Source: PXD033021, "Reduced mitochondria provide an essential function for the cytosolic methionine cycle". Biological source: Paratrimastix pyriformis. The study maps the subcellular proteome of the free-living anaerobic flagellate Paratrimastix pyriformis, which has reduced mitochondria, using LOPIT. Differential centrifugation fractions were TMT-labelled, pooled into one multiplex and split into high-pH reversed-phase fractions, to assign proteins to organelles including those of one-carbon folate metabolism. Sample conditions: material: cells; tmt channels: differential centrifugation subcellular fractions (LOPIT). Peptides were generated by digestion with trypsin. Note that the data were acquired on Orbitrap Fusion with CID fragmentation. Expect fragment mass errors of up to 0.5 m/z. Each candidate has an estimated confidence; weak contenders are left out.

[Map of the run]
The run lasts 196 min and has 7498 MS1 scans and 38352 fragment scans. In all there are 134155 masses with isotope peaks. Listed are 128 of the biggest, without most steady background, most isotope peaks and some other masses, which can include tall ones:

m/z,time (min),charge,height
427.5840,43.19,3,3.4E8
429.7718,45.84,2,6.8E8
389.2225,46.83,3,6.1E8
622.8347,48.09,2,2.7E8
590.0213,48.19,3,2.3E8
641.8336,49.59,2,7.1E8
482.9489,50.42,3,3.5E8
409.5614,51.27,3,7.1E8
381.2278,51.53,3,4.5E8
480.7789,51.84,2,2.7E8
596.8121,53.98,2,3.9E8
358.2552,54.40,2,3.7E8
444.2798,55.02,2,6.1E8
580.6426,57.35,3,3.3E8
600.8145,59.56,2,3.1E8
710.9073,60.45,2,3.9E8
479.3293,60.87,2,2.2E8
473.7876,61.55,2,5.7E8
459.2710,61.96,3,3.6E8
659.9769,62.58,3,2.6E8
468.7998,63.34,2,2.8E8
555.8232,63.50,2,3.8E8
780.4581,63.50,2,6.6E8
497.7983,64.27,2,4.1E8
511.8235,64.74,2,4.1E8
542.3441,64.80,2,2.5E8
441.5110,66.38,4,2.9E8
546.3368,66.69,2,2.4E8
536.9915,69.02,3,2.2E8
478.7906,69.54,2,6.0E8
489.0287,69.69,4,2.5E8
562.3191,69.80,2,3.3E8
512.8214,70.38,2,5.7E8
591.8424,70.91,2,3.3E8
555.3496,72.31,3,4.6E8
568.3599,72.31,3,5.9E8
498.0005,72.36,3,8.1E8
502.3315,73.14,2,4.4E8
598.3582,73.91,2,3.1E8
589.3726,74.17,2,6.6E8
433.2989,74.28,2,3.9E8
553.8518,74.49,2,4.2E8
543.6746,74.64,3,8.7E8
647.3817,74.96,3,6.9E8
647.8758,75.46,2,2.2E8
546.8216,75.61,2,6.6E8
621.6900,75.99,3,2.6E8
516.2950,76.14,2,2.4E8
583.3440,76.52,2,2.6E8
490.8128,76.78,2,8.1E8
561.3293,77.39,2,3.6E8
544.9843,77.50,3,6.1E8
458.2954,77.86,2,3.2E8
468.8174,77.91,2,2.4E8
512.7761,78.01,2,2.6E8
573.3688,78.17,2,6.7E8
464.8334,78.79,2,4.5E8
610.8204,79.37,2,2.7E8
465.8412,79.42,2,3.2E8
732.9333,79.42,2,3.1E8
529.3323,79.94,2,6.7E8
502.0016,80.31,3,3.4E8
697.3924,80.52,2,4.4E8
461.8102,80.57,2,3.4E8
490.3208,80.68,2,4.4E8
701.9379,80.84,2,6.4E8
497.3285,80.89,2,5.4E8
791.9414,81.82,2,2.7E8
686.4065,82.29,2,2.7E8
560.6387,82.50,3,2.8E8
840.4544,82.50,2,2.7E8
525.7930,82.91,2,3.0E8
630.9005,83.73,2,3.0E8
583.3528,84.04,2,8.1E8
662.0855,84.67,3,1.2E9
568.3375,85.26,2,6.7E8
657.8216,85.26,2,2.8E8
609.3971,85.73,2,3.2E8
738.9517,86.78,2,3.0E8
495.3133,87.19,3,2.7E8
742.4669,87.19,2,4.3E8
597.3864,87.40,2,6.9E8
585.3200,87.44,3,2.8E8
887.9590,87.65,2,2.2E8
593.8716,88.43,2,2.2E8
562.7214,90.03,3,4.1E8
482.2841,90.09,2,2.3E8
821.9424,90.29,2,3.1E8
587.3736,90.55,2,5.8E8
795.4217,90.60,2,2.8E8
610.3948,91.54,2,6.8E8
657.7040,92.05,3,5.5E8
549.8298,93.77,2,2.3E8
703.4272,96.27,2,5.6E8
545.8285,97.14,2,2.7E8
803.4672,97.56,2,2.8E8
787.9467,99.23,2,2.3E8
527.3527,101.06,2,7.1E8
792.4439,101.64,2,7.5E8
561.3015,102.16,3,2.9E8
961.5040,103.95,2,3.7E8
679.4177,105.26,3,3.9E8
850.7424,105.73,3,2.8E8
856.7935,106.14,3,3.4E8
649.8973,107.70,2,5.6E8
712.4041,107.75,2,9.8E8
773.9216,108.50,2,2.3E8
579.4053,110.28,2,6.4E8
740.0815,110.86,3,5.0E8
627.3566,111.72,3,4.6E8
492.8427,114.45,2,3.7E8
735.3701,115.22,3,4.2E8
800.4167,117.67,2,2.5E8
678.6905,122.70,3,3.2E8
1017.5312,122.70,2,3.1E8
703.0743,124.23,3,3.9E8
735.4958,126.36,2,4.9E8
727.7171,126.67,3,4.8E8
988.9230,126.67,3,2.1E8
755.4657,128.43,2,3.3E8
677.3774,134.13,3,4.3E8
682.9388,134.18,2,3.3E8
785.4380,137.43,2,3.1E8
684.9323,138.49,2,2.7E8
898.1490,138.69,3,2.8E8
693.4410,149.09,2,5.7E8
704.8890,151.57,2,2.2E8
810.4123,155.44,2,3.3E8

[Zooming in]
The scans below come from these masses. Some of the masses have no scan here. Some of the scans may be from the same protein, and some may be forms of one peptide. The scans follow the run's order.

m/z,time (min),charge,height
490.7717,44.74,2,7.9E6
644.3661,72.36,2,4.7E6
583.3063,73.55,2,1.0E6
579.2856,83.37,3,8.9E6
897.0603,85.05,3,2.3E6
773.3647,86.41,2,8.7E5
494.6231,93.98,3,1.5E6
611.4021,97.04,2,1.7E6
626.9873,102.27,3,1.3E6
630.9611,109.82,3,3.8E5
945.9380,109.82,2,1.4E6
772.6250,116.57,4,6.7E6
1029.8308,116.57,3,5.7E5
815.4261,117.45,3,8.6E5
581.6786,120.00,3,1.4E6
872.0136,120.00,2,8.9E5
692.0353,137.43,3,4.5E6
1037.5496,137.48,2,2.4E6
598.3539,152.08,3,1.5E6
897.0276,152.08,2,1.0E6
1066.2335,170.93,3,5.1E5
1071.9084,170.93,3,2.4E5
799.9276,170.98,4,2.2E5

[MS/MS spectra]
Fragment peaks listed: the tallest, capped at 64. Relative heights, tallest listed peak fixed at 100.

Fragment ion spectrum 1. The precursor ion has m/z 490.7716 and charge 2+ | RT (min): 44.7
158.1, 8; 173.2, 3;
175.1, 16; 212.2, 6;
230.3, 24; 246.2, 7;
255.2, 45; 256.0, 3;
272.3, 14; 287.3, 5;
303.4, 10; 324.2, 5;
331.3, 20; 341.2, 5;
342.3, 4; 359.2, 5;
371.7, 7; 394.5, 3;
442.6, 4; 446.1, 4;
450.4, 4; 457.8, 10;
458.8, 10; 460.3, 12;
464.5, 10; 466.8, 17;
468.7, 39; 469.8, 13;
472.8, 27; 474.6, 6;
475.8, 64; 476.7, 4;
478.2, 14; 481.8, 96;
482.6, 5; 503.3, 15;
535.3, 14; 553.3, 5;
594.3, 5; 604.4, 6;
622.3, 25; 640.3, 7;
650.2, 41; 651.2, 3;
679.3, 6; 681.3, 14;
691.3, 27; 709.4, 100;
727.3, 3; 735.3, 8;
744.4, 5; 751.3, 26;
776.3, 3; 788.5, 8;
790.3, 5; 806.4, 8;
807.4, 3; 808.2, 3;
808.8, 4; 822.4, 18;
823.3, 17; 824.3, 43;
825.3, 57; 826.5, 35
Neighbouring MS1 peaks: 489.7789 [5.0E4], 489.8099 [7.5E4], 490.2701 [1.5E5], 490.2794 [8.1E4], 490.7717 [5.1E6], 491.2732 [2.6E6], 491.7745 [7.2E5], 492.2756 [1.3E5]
Top candidate: [+229.1629]-TFGSSPR, 0.99
Source protein: Ubiquitin carboxyl-terminal hydrolase 47 (PAPYR_2406, A0ABQ8UQC4)
Peaks accounted for: 158.1 is y_1-NH3 | 175.1 is y_1 | 272.3 is y_2 | 331.3 is b_1 | 341.2 is y_3-H2O | 359.2 is y_3 | 450.4 is a_2 | 460.3 is b_2-H2O | 478.2 is b_2 | 481.8 is prec-H2O++ | 503.3 is y_5 | 535.3 is b_3 | 594.3 is a_4 | 604.4 is b_4-H2O | 622.3 is b_4 | 650.2 is y_6 | 651.2 is y_6 iso1 | 681.3 is a_5 | 691.3 is b_5-H2O | 709.4 is b_5 | 788.5 is b_6-H2O | 806.4 is b_6 | 807.4 is b_6 iso1

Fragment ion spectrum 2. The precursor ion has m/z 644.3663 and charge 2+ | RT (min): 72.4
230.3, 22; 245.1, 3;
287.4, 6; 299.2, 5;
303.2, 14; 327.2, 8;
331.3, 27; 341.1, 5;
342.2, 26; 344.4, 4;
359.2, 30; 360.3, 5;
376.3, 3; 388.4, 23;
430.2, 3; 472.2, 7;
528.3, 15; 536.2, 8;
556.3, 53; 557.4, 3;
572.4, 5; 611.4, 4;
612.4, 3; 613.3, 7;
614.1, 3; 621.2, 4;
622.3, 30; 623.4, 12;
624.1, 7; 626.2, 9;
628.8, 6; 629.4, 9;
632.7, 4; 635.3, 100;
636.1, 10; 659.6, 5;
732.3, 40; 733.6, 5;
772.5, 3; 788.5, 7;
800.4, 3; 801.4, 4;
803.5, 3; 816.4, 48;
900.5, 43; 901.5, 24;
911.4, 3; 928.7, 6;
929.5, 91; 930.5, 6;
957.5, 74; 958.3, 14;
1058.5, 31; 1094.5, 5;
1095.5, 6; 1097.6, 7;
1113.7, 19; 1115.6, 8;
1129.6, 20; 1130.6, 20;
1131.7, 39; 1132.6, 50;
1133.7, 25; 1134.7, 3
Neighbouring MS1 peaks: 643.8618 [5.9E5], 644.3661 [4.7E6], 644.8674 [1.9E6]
Top candidate: [+229.1629]-TGPAPYIPSR, 0.99
Source protein: Ubiquitin carboxyl-terminal hydrolase 47 (PAPYR_2406, A0ABQ8UQC4)
Peaks accounted for: 245.1 is y_2-NH3 | 303.2 is a_1 | 331.3 is b_1 | 341.1 is y_3-H2O | 342.2 is y_3-NH3 | 359.2 is y_3 | 388.4 is b_2 | 472.2 is y_4 | 528.3 is a_4 | 556.3 is b_4 | 557.4 is b_4 iso1 | 732.3 is y_6 | 788.5 is a_6 | 803.5 is y_7 | 816.4 is b_6 | 900.5 is y_8 | 901.5 is y_8 iso1 | 929.5 is b_7 | 930.5 is b_7 iso1 | 957.5 is y_9 | 958.3 is y_9 iso1 | 1113.7 is b_9

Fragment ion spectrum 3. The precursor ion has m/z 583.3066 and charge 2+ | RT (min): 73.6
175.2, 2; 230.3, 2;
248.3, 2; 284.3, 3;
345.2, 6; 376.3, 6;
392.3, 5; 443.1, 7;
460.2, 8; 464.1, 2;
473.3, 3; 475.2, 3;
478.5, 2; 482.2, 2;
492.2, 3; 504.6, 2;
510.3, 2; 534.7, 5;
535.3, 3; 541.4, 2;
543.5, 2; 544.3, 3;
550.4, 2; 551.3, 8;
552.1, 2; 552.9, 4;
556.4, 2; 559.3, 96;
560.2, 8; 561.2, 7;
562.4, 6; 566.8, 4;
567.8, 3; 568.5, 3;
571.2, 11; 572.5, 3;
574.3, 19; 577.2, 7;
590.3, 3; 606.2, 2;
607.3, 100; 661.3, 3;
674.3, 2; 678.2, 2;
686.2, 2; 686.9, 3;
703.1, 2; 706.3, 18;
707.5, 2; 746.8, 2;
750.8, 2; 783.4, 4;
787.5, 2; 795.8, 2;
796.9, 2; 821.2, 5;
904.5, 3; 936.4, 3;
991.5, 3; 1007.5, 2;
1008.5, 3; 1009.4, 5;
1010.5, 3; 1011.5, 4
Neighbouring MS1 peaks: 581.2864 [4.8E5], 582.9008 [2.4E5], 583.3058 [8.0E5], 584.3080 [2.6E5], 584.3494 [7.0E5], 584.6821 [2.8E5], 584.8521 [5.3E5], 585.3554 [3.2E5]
Top candidate: [+229.1629]-DFDVPTSR, 0.99
Source protein: Sir2 family protein (PAPYR_6268, A0ABQ8UJM5)
Peaks accounted for: 175.2 is y_1 | 460.2 is y_4 | 492.2 is b_2 | 541.4 is y_5-H2O | 559.3 is y_5 | 560.2 is y_5 iso1 | 574.3 is prec-H2O++ | 607.3 is b_3 | 674.3 is y_6 | 706.3 is b_4 | 904.5 is b_6 | 991.5 is b_7

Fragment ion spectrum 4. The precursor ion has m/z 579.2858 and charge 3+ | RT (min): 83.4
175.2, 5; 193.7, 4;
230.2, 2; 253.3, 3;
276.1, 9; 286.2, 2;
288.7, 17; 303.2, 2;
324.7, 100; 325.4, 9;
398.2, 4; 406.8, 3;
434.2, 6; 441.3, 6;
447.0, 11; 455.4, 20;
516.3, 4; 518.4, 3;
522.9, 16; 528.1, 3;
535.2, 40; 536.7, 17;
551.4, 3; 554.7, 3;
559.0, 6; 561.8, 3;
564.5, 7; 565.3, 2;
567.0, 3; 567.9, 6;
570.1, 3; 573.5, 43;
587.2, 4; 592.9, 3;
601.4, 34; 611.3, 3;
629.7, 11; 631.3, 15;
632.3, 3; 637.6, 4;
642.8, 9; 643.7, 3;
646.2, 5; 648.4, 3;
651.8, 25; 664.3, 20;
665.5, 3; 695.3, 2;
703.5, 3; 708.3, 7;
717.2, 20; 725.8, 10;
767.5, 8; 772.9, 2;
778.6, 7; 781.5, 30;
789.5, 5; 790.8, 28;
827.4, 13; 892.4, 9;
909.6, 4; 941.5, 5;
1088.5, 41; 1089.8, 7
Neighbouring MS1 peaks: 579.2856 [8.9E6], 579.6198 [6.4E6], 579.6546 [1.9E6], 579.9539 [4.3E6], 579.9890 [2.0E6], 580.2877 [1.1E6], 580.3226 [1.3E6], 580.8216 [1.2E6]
Top candidate: [+229.1629]-RFDFNYETMQR, 0.99
Source protein: Ubiquitin carboxyl-terminal hydrolase 47 (PAPYR_2406, A0ABQ8UQC4)
Peaks accounted for: 175.2 is y_1 | 193.7 is b_1++ | 286.2 is y_2-NH3 | 303.2 is y_2 | 324.7 is b_3++ | 434.2 is y_3 | 455.4 is b_5++ | 516.3 is b_2-NH3 | 535.2 is y_4 | 536.7 is b_6++ | 573.5 is prec-H2O+++ | 601.4 is b_7++ | 631.3 is b_3-NH3 | 632.3 is b_3-NH3 iso1 | 642.8 is b_8-H2O++ | 648.4 is b_3 | 651.8 is b_8++ | 664.3 is y_5 | 717.2 is b_9++ | 767.5 is a_4 | 781.5 is b_10++ | 827.4 is y_6 | 909.6 is b_5 | 941.5 is y_7 | 1088.5 is y_8

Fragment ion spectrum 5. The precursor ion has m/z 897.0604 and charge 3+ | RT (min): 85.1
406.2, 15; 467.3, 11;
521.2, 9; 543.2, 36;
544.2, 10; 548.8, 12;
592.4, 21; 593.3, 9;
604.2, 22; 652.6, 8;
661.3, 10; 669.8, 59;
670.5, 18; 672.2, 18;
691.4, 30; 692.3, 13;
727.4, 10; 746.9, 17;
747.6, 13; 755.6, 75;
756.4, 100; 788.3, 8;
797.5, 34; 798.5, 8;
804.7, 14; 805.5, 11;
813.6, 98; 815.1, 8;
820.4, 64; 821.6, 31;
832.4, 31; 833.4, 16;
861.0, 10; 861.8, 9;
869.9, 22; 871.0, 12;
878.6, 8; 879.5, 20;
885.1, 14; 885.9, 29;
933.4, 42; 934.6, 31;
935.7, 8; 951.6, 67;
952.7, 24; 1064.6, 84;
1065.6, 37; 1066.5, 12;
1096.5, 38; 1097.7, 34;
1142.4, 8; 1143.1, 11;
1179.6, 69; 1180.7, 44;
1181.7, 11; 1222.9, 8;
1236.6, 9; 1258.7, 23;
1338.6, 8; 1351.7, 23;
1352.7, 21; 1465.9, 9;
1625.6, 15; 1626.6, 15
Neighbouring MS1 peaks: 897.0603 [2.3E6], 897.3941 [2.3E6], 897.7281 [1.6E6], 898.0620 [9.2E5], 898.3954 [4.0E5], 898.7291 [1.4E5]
Top candidate: [+229.1629]-YQAVEMLN[+0.9840]GDNQYTC[+57.0215]EHC[+57.0215]AR, 0.99
Source protein: Ubiquitin carboxyl-terminal hydrolase 47 (PAPYR_2406, A0ABQ8UQC4)
Peaks accounted for: 406.2 is y_3 | 467.3 is y_7++ | 521.2 is b_2 | 543.2 is y_4 | 544.2 is y_4 iso1 | 548.8 is y_8++ | 592.4 is b_3 | 593.3 is b_3 iso1 | 669.8 is y_10++ | 691.4 is b_4 | 692.3 is b_4 iso1 | 727.4 is y_11++ | 746.9 is y_12-H2O++ | 755.6 is y_12++ | 797.5 is b_12++ | 813.6 is y_13++ | 820.4 is b_5 | 821.6 is b_5 iso1 | 832.4 is y_6 | 833.4 is y_6 iso1 | 861.0 is y_14-H2O++ | 869.9 is y_14++ or b_13-H2O++ | 933.4 is y_7 | 934.6 is y_7 iso1 | 951.6 is b_6 | 952.7 is b_6 iso1 | 1064.6 is b_7 | 1065.6 is b_7 iso1 | 1096.5 is y_8 | 1142.4 is b_17++ | 1179.6 is b_8 | 1180.7 is b_8 iso1 | 1222.9 is b_18++ | 1236.6 is b_9 | 1338.6 is y_10 | 1351.7 is b_10 | 1352.7 is b_10 iso1 | 1465.9 is b_11 | 1625.6 is y_13 | 1626.6 is y_13 iso1

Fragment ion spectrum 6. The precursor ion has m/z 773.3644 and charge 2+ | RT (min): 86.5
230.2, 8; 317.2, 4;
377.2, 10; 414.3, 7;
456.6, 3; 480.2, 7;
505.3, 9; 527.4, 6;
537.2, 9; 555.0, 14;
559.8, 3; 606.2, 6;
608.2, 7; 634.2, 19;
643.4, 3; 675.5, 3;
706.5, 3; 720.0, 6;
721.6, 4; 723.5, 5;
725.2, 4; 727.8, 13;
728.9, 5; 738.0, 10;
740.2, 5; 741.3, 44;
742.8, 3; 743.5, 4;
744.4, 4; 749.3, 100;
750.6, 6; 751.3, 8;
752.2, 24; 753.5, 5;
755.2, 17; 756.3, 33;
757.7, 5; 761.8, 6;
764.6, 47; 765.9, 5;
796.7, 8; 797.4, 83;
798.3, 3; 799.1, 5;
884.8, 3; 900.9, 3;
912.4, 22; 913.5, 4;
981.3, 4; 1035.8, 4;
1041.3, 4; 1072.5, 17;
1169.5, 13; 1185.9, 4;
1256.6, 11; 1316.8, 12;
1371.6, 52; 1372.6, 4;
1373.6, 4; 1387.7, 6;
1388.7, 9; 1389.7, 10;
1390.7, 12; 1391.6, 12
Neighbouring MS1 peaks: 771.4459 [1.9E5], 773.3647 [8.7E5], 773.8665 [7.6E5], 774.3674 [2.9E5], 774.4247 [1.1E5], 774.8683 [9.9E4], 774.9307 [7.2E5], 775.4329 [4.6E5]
Top candidate: [+229.1629]-FQEDYC[+57.0215]LADR, 0.99
Source protein: Uncharacterized protein (PAPYR_8629, A0ABQ8UF02)
Peaks accounted for: 377.2 is b_1 | 505.3 is b_2 | 606.2 is a_3 | 634.2 is b_3 or y_5 | 749.3 is b_4 | 764.6 is prec-H2O++ | 797.4 is y_6 | 798.3 is y_6 iso1 | 912.4 is b_5 or y_7 | 1041.3 is y_8 | 1072.5 is b_6 | 1169.5 is y_9 | 1256.6 is b_8 | 1371.6 is b_9 | 1372.6 is b_9 iso1

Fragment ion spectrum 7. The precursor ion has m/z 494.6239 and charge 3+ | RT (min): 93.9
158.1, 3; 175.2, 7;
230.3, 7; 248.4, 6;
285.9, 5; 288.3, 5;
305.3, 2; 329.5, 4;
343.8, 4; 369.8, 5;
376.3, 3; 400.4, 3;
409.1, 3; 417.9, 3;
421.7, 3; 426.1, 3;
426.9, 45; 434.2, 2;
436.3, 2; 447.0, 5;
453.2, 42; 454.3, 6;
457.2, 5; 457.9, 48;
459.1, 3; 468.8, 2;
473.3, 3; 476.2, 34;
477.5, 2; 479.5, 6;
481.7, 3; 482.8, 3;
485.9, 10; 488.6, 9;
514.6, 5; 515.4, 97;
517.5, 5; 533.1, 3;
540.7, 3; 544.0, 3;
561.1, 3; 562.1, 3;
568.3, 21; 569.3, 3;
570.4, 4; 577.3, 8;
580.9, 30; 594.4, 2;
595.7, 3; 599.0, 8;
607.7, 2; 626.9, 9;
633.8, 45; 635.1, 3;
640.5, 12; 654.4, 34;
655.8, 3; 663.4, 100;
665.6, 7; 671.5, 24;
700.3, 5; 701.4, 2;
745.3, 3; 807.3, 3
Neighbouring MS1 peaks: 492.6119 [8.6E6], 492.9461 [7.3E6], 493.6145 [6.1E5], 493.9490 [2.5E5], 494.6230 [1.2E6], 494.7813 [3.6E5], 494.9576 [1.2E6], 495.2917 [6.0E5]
Top candidate: [+229.1629]-VK[+229.1629]LDDMFR, 0.95
Source protein: Ubiquitin carboxyl-terminal hydrolase 47 (PAPYR_2406, A0ABQ8UQC4)
Peaks accounted for: 175.2 is y_1 | 453.2 is y_3 | 454.3 is y_3 iso1 | 457.9 is b_4++ | 488.6 is prec-H2O+++ | 515.4 is b_5++ | 568.3 is y_4 | 569.3 is y_4 iso1 | 577.3 is y_7++ | 580.9 is b_6++ | 654.4 is b_7++

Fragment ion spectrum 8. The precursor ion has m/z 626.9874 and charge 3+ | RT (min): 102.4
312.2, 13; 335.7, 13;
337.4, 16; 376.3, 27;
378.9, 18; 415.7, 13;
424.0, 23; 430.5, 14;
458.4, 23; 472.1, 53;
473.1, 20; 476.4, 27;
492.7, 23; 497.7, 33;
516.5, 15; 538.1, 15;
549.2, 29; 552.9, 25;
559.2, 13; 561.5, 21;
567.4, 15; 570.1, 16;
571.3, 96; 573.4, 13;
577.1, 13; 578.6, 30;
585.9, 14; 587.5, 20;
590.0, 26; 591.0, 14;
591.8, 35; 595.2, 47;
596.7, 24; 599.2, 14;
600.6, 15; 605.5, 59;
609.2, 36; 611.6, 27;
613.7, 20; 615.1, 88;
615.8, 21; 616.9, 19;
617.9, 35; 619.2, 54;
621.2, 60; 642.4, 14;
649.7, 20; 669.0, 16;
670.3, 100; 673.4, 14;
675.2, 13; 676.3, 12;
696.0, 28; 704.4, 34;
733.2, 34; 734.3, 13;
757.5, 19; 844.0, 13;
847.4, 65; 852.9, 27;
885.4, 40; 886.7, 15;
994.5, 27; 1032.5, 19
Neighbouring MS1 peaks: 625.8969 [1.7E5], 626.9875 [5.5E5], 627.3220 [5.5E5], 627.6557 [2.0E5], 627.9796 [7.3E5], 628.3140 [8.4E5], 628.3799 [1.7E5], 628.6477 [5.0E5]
Top candidate: [+229.1629]-DILVSQFNNFC[+57.0215]HR, 0.99
Source protein: Ubiquitin carboxyl-terminal hydrolase 47 (PAPYR_2406, A0ABQ8UQC4)
Peaks accounted for: 312.2 is y_2 | 424.0 is y_6++ | 458.4 is b_2 | 472.1 is y_3 | 473.1 is y_3 iso1 | 497.7 is y_7++ | 571.3 is b_3 | 605.5 is y_9++ | 619.2 is y_4 | 621.2 is prec-H2O+++ | 670.3 is b_4 | 704.4 is b_10++ | 733.2 is y_5 | 734.3 is y_5 iso1 | 757.5 is b_5 | 847.4 is y_6 | 852.9 is b_12++ | 885.4 is b_6 | 994.5 is y_7 | 1032.5 is b_7

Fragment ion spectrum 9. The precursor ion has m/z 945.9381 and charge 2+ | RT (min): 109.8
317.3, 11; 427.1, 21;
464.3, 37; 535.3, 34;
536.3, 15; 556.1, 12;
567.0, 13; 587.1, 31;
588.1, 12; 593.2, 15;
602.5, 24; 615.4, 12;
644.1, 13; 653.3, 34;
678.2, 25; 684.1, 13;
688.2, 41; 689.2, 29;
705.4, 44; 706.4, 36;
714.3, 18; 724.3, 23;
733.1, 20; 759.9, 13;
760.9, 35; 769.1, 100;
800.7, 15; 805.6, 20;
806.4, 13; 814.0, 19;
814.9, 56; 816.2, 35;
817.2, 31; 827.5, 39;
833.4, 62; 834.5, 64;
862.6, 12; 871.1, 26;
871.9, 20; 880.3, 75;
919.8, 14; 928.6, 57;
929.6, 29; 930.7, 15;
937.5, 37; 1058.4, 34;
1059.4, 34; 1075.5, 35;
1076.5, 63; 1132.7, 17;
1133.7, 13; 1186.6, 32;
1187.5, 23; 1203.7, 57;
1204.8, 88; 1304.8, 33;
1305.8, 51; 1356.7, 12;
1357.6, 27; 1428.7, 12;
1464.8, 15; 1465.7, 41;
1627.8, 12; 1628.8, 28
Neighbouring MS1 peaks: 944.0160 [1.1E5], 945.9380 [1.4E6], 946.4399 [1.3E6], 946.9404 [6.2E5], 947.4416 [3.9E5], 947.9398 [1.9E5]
Top candidate: [+229.1629]-SFAGLQNQGATC[+57.0215]YMN, 0.99
Source protein: Ubiquitin carboxyl-terminal hydrolase 47 (PAPYR_2406, A0ABQ8UQC4)
Peaks accounted for: 317.3 is b_1 | 427.1 is y_3 | 464.3 is b_2 | 535.3 is b_3 | 536.3 is b_3 iso1 | 587.1 is y_4 | 588.1 is y_4 iso1 | 688.2 is y_5 | 705.4 is b_5 | 816.2 is y_7 | 833.4 is b_6 | 1058.4 is y_9 | 1075.5 is b_8 | 1186.6 is y_10 | 1187.5 is y_10 iso1 | 1203.7 is b_10 | 1304.8 is b_11 | 1356.7 is y_12 | 1464.8 is b_12 | 1627.8 is b_13

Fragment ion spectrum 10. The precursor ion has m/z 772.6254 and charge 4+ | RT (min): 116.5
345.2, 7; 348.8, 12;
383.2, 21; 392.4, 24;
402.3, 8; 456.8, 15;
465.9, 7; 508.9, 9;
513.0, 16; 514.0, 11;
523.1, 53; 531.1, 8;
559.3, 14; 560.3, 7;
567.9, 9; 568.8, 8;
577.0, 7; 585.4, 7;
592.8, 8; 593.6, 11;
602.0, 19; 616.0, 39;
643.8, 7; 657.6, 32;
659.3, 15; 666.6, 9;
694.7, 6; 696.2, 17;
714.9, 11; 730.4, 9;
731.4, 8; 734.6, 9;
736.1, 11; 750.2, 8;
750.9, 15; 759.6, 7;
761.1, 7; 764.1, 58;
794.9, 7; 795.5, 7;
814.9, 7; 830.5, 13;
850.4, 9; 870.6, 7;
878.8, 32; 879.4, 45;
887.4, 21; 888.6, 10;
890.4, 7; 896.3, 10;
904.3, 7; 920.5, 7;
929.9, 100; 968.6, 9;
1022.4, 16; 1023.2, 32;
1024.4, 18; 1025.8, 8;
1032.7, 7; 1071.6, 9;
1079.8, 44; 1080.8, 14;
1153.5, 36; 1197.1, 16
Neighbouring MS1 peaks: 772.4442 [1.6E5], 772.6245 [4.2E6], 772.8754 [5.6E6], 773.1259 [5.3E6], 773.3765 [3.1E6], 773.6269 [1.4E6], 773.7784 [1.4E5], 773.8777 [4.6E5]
Top candidate: [+229.1629]-DLTHSFNWTGAEAFEQHDIQELNR, 0.99
Source protein: Ubiquitin carboxyl-terminal hydrolase 47 (PAPYR_2406, A0ABQ8UQC4)
Peaks accounted for: 345.2 is b_1 | 348.8 is b_4++ | 392.4 is b_5++ | 402.3 is y_3 | 465.9 is b_6++ | 523.1 is b_7++ | 531.1 is y_4 | 559.3 is b_3 | 560.3 is b_3 iso1 | 616.0 is b_8++ | 659.3 is y_5 | 694.7 is b_10++ | 714.9 is y_11++ | 730.4 is b_11++ | 734.6 is b_17+++ | 750.2 is y_12++ | 794.9 is b_12++ | 814.9 is y_13++ | 830.5 is b_13++ | 850.4 is y_14++ | 878.8 is y_15++ | 887.4 is y_7 | 888.6 is y_7 iso1 | 896.3 is b_21+++ | 920.5 is y_16-H2O++ | 929.9 is y_16++ | 968.6 is b_15++ | 1022.4 is y_17++ | 1024.4 is y_8 | 1032.7 is b_16++ | 1079.8 is y_18++ | 1153.5 is y_19++

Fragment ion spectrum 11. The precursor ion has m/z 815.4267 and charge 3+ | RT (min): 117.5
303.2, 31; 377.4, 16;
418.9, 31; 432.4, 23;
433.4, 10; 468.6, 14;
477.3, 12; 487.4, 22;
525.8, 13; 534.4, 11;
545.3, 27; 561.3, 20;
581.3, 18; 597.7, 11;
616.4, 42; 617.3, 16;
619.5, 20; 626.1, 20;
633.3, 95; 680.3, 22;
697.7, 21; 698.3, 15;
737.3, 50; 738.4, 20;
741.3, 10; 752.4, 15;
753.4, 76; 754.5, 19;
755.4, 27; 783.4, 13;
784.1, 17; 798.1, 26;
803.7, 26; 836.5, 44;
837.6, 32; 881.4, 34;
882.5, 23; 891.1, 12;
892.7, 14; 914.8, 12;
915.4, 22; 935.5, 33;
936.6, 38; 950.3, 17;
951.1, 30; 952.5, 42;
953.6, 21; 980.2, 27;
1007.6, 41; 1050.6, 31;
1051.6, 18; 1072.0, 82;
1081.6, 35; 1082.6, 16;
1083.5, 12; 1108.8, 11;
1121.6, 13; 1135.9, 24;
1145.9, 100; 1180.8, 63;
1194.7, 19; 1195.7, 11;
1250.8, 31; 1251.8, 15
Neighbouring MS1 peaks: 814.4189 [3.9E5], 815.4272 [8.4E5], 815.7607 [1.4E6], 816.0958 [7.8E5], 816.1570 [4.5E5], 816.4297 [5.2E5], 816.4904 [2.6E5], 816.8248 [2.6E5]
Top candidate: [+229.1629]-STYVGVVDAELEAQHALEQR, 0.99
Source protein: Uncharacterized protein (PAPYR_3317, A0ABQ8US03)
Peaks accounted for: 303.2 is y_2 | 377.4 is y_6++ | 432.4 is y_3 | 545.3 is y_4 | 581.3 is b_3 | 597.7 is y_10++ | 616.4 is y_5 | 617.3 is y_5 iso1 | 626.1 is b_10++ | 680.3 is b_4 | 737.3 is b_5 | 738.4 is b_5 iso1 | 753.4 is y_6 | 754.5 is y_6 iso1 | 755.4 is y_13++ | 836.5 is b_6 | 881.4 is y_7 | 882.5 is y_7 iso1 | 915.4 is b_15++ | 935.5 is b_7 | 952.5 is y_8 | 953.6 is y_8 iso1 | 1050.6 is b_8 | 1051.6 is b_8 iso1 | 1072.0 is b_18++ | 1081.6 is y_9 | 1082.6 is y_9 iso1 | 1121.6 is b_9 | 1135.9 is b_19++ | 1194.7 is y_10 | 1195.7 is y_10 iso1 | 1250.8 is b_10 | 1251.8 is b_10 iso1

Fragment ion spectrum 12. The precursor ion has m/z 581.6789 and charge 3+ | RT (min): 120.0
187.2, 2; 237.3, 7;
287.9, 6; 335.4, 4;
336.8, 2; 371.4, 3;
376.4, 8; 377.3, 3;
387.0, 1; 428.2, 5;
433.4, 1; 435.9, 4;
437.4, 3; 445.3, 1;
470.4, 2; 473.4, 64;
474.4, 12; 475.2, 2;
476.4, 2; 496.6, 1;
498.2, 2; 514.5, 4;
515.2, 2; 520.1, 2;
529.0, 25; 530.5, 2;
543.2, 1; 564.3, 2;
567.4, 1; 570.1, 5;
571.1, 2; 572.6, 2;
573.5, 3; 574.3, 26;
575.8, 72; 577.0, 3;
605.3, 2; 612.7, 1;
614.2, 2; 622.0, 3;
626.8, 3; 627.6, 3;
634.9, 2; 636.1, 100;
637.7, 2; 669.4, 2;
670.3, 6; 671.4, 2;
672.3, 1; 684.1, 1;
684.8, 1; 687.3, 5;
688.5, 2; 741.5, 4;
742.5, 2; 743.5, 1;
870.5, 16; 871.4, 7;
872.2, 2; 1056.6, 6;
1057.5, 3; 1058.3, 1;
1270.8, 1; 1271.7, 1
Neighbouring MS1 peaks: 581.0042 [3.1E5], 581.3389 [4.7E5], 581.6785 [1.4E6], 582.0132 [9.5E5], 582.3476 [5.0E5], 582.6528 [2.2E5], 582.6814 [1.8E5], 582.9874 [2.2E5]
Top candidate: [+229.1629]-VGQGVAEWLTPK[+229.1629], 0.99
Source protein: Nuak2 protein (PAPYR_6908, A0ABQ8UFK6)
Peaks accounted for: 237.3 is y_2++ | 287.9 is y_3++ | 371.4 is b_6++ | 376.4 is y_1 | 377.3 is y_1 iso1 | 435.9 is b_7++ | 437.4 is y_5++ | 473.4 is y_2 | 474.4 is y_2 iso1 | 514.5 is b_3 | 529.0 is b_8++ | 574.3 is y_3 | 575.8 is prec-H2O+++ | 636.1 is b_10++ | 741.5 is b_6 | 742.5 is b_6 iso1 | 870.5 is b_7 | 871.4 is b_7 iso1 | 1056.6 is b_8 | 1057.5 is b_8 iso1

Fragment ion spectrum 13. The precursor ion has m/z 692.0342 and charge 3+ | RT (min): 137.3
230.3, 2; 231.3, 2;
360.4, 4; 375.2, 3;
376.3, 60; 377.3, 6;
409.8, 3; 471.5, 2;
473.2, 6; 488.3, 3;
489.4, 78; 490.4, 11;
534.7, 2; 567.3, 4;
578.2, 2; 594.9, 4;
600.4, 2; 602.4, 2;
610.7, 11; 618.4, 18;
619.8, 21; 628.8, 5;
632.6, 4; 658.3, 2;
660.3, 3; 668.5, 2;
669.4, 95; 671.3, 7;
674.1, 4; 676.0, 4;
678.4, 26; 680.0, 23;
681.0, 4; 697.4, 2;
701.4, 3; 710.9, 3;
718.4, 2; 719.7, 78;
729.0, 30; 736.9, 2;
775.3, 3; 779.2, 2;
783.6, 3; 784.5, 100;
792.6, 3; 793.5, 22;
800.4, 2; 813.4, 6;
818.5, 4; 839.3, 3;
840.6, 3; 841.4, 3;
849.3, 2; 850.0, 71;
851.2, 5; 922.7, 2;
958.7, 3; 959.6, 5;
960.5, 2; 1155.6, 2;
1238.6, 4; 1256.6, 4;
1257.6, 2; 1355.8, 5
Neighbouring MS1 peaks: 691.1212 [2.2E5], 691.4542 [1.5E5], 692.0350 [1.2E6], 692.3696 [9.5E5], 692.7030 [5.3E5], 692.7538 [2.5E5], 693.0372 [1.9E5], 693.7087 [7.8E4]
Top candidate: [+229.1629]-WFEFNDSTVTEIK[+229.1629], 0.98
Source protein: Ubiquitin carboxyl-terminal hydrolase 47 (PAPYR_2406, A0ABQ8UQC4)
Peaks accounted for: 360.4 is y_4++ | 376.3 is y_1 | 377.3 is y_1 iso1 | 409.8 is y_5++ | 471.5 is y_2-H2O | 489.4 is y_2 | 490.4 is y_2 iso1 | 600.4 is y_3-H2O | 618.4 is y_3 | 619.8 is b_8-H2O++ | 628.8 is b_8++ | 669.4 is b_9-H2O++ | 678.4 is b_9++ | 701.4 is y_4-H2O | 719.7 is y_4 or b_10-H2O++ | 729.0 is b_10++ | 784.5 is b_11-H2O++ | 793.5 is b_11++ | 818.5 is y_5 | 839.3 is b_4 | 850.0 is b_12++ | 1155.6 is b_7 | 1238.6 is b_8-H2O | 1256.6 is b_8 | 1257.6 is b_8 iso1 | 1355.8 is b_9

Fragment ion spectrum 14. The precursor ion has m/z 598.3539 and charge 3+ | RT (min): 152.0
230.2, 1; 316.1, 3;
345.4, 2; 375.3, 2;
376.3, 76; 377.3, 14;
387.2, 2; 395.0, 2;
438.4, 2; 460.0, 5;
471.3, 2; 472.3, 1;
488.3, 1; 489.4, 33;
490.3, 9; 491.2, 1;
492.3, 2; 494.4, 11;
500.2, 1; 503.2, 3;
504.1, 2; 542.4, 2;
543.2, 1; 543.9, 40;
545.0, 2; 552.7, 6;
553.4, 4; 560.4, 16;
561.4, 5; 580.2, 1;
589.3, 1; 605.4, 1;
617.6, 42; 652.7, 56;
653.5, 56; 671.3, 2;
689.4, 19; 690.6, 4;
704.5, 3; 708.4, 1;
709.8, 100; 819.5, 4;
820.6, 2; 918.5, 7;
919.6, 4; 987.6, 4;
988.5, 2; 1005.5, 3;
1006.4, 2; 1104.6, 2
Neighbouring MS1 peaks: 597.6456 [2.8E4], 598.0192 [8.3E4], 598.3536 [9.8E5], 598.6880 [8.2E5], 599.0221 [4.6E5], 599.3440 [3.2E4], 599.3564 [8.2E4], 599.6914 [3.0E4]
Top candidate: [+229.1629]-FDLVDVSVEALK[+229.1629], 0.99
Source protein: Nuak2 protein (PAPYR_6908, A0ABQ8UFK6)
Peaks accounted for: 345.4 is y_4++ | 376.3 is y_1 | 460.0 is b_6++ | 489.4 is y_2 | 490.3 is y_2 iso1 | 492.3 is b_2 | 494.4 is b_7-H2O++ | 503.2 is b_7++ | 543.9 is b_8-H2O++ | 560.4 is y_3 | 561.4 is y_3 iso1 | 605.4 is b_3 | 617.6 is b_9++ | 652.7 is b_10++ | 689.4 is y_4 | 704.5 is b_4 | 709.8 is b_11++ | 819.5 is b_5 | 820.6 is b_5 iso1 | 918.5 is b_6 | 919.6 is b_6 iso1 | 987.6 is b_7-H2O | 988.5 is b_7-H2O iso1 | 1005.5 is b_7 | 1006.4 is b_7 iso1 | 1104.6 is b_8

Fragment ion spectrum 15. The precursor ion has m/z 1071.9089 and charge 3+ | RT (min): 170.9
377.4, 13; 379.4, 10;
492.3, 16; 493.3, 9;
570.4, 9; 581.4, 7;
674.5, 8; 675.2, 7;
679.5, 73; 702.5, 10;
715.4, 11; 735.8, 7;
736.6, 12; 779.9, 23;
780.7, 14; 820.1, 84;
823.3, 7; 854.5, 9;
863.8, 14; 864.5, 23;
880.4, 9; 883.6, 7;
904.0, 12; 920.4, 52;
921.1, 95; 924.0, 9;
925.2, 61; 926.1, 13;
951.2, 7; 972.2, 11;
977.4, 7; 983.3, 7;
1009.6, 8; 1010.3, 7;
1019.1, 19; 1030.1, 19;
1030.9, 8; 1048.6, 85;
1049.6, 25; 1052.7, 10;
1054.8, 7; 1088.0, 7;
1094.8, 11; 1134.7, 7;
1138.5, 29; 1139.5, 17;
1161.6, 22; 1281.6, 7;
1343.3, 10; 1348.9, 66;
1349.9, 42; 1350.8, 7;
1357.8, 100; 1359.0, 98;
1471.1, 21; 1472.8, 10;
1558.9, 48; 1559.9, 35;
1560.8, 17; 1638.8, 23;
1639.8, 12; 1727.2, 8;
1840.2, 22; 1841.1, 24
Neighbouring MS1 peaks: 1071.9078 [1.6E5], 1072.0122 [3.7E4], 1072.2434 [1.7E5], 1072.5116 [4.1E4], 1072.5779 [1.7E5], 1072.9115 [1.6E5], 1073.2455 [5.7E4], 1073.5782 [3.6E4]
Top candidate: [+229.1629]-VVYM[+15.9949]SAEEPLPLPALPVLPDEAC[+57.0215]VTTR as its M+1 isotope, 0.75; none of these, 0.25
Source protein: Nuak2 protein (PAPYR_6908, A0ABQ8UFK6), if the peptide is right
Peaks accounted for: 377.4 is y_3 | 581.4 is y_10++ | 679.5 is y_12++ | 735.8 is y_13++ | 820.1 is y_15++ | 925.2 is y_17++ | 977.4 is b_16++ | 1030.1 is y_19++ | 1048.6 is y_9 | 1049.6 is y_9 iso1 | 1094.8 is y_20++ | 1161.6 is y_10 | 1357.8 is y_12 | 1359.0 is y_12 iso1 | 1471.1 is y_13 | 1638.8 is y_15 | 1639.8 is y_15 iso1

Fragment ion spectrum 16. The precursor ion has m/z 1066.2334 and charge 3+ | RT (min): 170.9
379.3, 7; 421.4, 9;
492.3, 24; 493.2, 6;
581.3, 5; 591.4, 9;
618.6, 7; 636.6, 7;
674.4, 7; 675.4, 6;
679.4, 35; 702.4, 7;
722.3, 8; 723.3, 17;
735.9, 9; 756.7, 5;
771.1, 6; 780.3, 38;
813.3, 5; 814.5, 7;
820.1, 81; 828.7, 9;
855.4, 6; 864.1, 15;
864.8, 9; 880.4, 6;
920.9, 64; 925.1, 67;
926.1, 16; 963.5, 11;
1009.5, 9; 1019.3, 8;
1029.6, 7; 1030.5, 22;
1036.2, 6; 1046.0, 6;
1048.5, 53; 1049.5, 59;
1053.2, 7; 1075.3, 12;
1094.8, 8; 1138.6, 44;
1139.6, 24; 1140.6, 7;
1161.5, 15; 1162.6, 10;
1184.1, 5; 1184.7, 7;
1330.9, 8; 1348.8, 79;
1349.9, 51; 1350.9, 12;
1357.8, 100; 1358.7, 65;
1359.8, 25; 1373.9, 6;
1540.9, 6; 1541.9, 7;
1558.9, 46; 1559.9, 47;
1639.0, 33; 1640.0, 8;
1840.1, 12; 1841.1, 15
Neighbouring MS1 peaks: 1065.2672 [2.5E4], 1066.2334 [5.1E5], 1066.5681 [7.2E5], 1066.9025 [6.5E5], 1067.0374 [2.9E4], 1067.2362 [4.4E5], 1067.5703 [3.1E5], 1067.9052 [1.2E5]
Top candidate: [+229.1629]-VVYMSAEEPLPLPALPVLPDEAC[+57.0215]VTTR, 0.99
Source protein: Nuak2 protein (PAPYR_6908, A0ABQ8UFK6)
Peaks accounted for: 581.3 is y_10++ | 591.4 is b_3 | 679.4 is y_12++ | 722.3 is b_4 | 735.9 is y_13++ | 820.1 is y_15++ | 828.7 is b_13++ | 864.1 is b_14++ | 880.4 is b_6 | 920.9 is b_15++ | 925.1 is y_17++ | 1009.5 is b_7 | 1030.5 is y_9-H2O or y_19++ | 1048.5 is y_9 | 1075.3 is b_18++ | 1094.8 is y_20++ | 1138.6 is b_8 | 1139.6 is b_8 iso1 | 1161.5 is y_10 | 1162.6 is y_10 iso1 | 1348.8 is b_10 | 1349.9 is b_10 iso1 | 1357.8 is y_12 | 1358.7 is y_12 iso1 | 1540.9 is b_12-H2O | 1541.9 is y_14 | 1558.9 is b_12 | 1559.9 is b_12 iso1 | 1639.0 is y_15 | 1640.0 is y_15 iso1 | 1840.1 is b_15 | 1841.1 is b_15 iso1

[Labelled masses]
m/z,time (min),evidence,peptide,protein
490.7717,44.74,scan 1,[+229.1629]-TFGSSPR,Ubiquitin carboxyl-terminal hydrolase 47 (A0ABQ8UQC4)
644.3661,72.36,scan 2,[+229.1629]-TGPAPYIPSR,Ubiquitin carboxyl-terminal hydrolase 47 (A0ABQ8UQC4)
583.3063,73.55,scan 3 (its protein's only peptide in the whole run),[+229.1629]-DFDVPTSR,Sir2 family protein (A0ABQ8UJM5) (rests on one peptide)
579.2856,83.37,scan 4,[+229.1629]-RFDFNYETMQR,Ubiquitin carboxyl-terminal hydrolase 47 (A0ABQ8UQC4)
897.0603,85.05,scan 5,[+229.1629]-YQAVEMLN[+0.9840]GDNQYTC[+57.0215]EHC[+57.0215]AR,Ubiquitin carboxyl-terminal hydrolase 47 (A0ABQ8UQC4)
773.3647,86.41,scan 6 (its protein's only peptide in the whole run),[+229.1629]-FQEDYC[+57.0215]LADR,Uncharacterized protein (A0ABQ8UF02) (rests on one peptide)
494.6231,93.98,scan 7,[+229.1629]-VK[+229.1629]LDDMFR,Ubiquitin carboxyl-terminal hydrolase 47 (A0ABQ8UQC4)
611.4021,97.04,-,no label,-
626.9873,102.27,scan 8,[+229.1629]-DILVSQFNNFC[+57.0215]HR,Ubiquitin carboxyl-terminal hydrolase 47 (A0ABQ8UQC4)
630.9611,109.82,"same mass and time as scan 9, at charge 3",[+229.1629]-SFAGLQNQGATC[+57.0215]YMN,Ubiquitin carboxyl-terminal hydrolase 47 (A0ABQ8UQC4)
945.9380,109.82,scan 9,[+229.1629]-SFAGLQNQGATC[+57.0215]YMN,Ubiquitin carboxyl-terminal hydrolase 47 (A0ABQ8UQC4)
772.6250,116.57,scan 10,[+229.1629]-DLTHSFNWTGAEAFEQHDIQELNR,Ubiquitin carboxyl-terminal hydrolase 47 (A0ABQ8UQC4)
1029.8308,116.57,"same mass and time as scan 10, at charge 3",[+229.1629]-DLTHSFNWTGAEAFEQHDIQELNR,Ubiquitin carboxyl-terminal hydrolase 47 (A0ABQ8UQC4)
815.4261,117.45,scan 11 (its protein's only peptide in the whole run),[+229.1629]-STYVGVVDAELEAQHALEQR,Uncharacterized protein (A0ABQ8US03) (rests on one peptide)
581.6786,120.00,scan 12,[+229.1629]-VGQGVAEWLTPK[+229.1629],Nuak2 protein (A0ABQ8UFK6)
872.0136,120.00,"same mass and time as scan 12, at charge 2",[+229.1629]-VGQGVAEWLTPK[+229.1629],Nuak2 protein (A0ABQ8UFK6)
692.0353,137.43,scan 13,[+229.1629]-WFEFNDSTVTEIK[+229.1629],Ubiquitin carboxyl-terminal hydrolase 47 (A0ABQ8UQC4)
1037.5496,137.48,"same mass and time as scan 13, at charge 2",[+229.1629]-WFEFNDSTVTEIK[+229.1629],Ubiquitin carboxyl-terminal hydrolase 47 (A0ABQ8UQC4)
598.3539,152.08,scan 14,[+229.1629]-FDLVDVSVEALK[+229.1629],Nuak2 protein (A0ABQ8UFK6)
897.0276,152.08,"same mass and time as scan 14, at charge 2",[+229.1629]-FDLVDVSVEALK[+229.1629],Nuak2 protein (A0ABQ8UFK6)
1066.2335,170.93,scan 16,[+229.1629]-VVYMSAEEPLPLPALPVLPDEAC[+57.0215]VTTR,Nuak2 protein (A0ABQ8UFK6)
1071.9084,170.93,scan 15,[+229.1629]-VVYM[+15.9949]SAEEPLPLPALPVLPDEAC[+57.0215]VTTR as its M+1 isotope (uncertain),"Nuak2 protein (A0ABQ8UFK6), if the peptide is right"
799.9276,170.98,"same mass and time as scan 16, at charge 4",[+229.1629]-VVYMSAEEPLPLPALPVLPDEAC[+57.0215]VTTR,Nuak2 protein (A0ABQ8UFK6)

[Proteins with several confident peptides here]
- Scans 1, 2, 4, 5, 7, 8, 9, 10 and 13: 9 peptides of Ubiquitin carboxyl-terminal hydrolase 47 (PAPYR_2406, A0ABQ8UQC4). These scans cover residues 142-154, 381-395, 488-511, 581-600, 623-641, 695-707, 714-720 and 910-919 of its 1023 residues.
- Scans 12, 14 and 16: 3 peptides of Nuak2 protein (PAPYR_6908, A0ABQ8UFK6). These scans cover residues 318-356 and 436-447 of its 449 residues. Scan 15 may belong here too.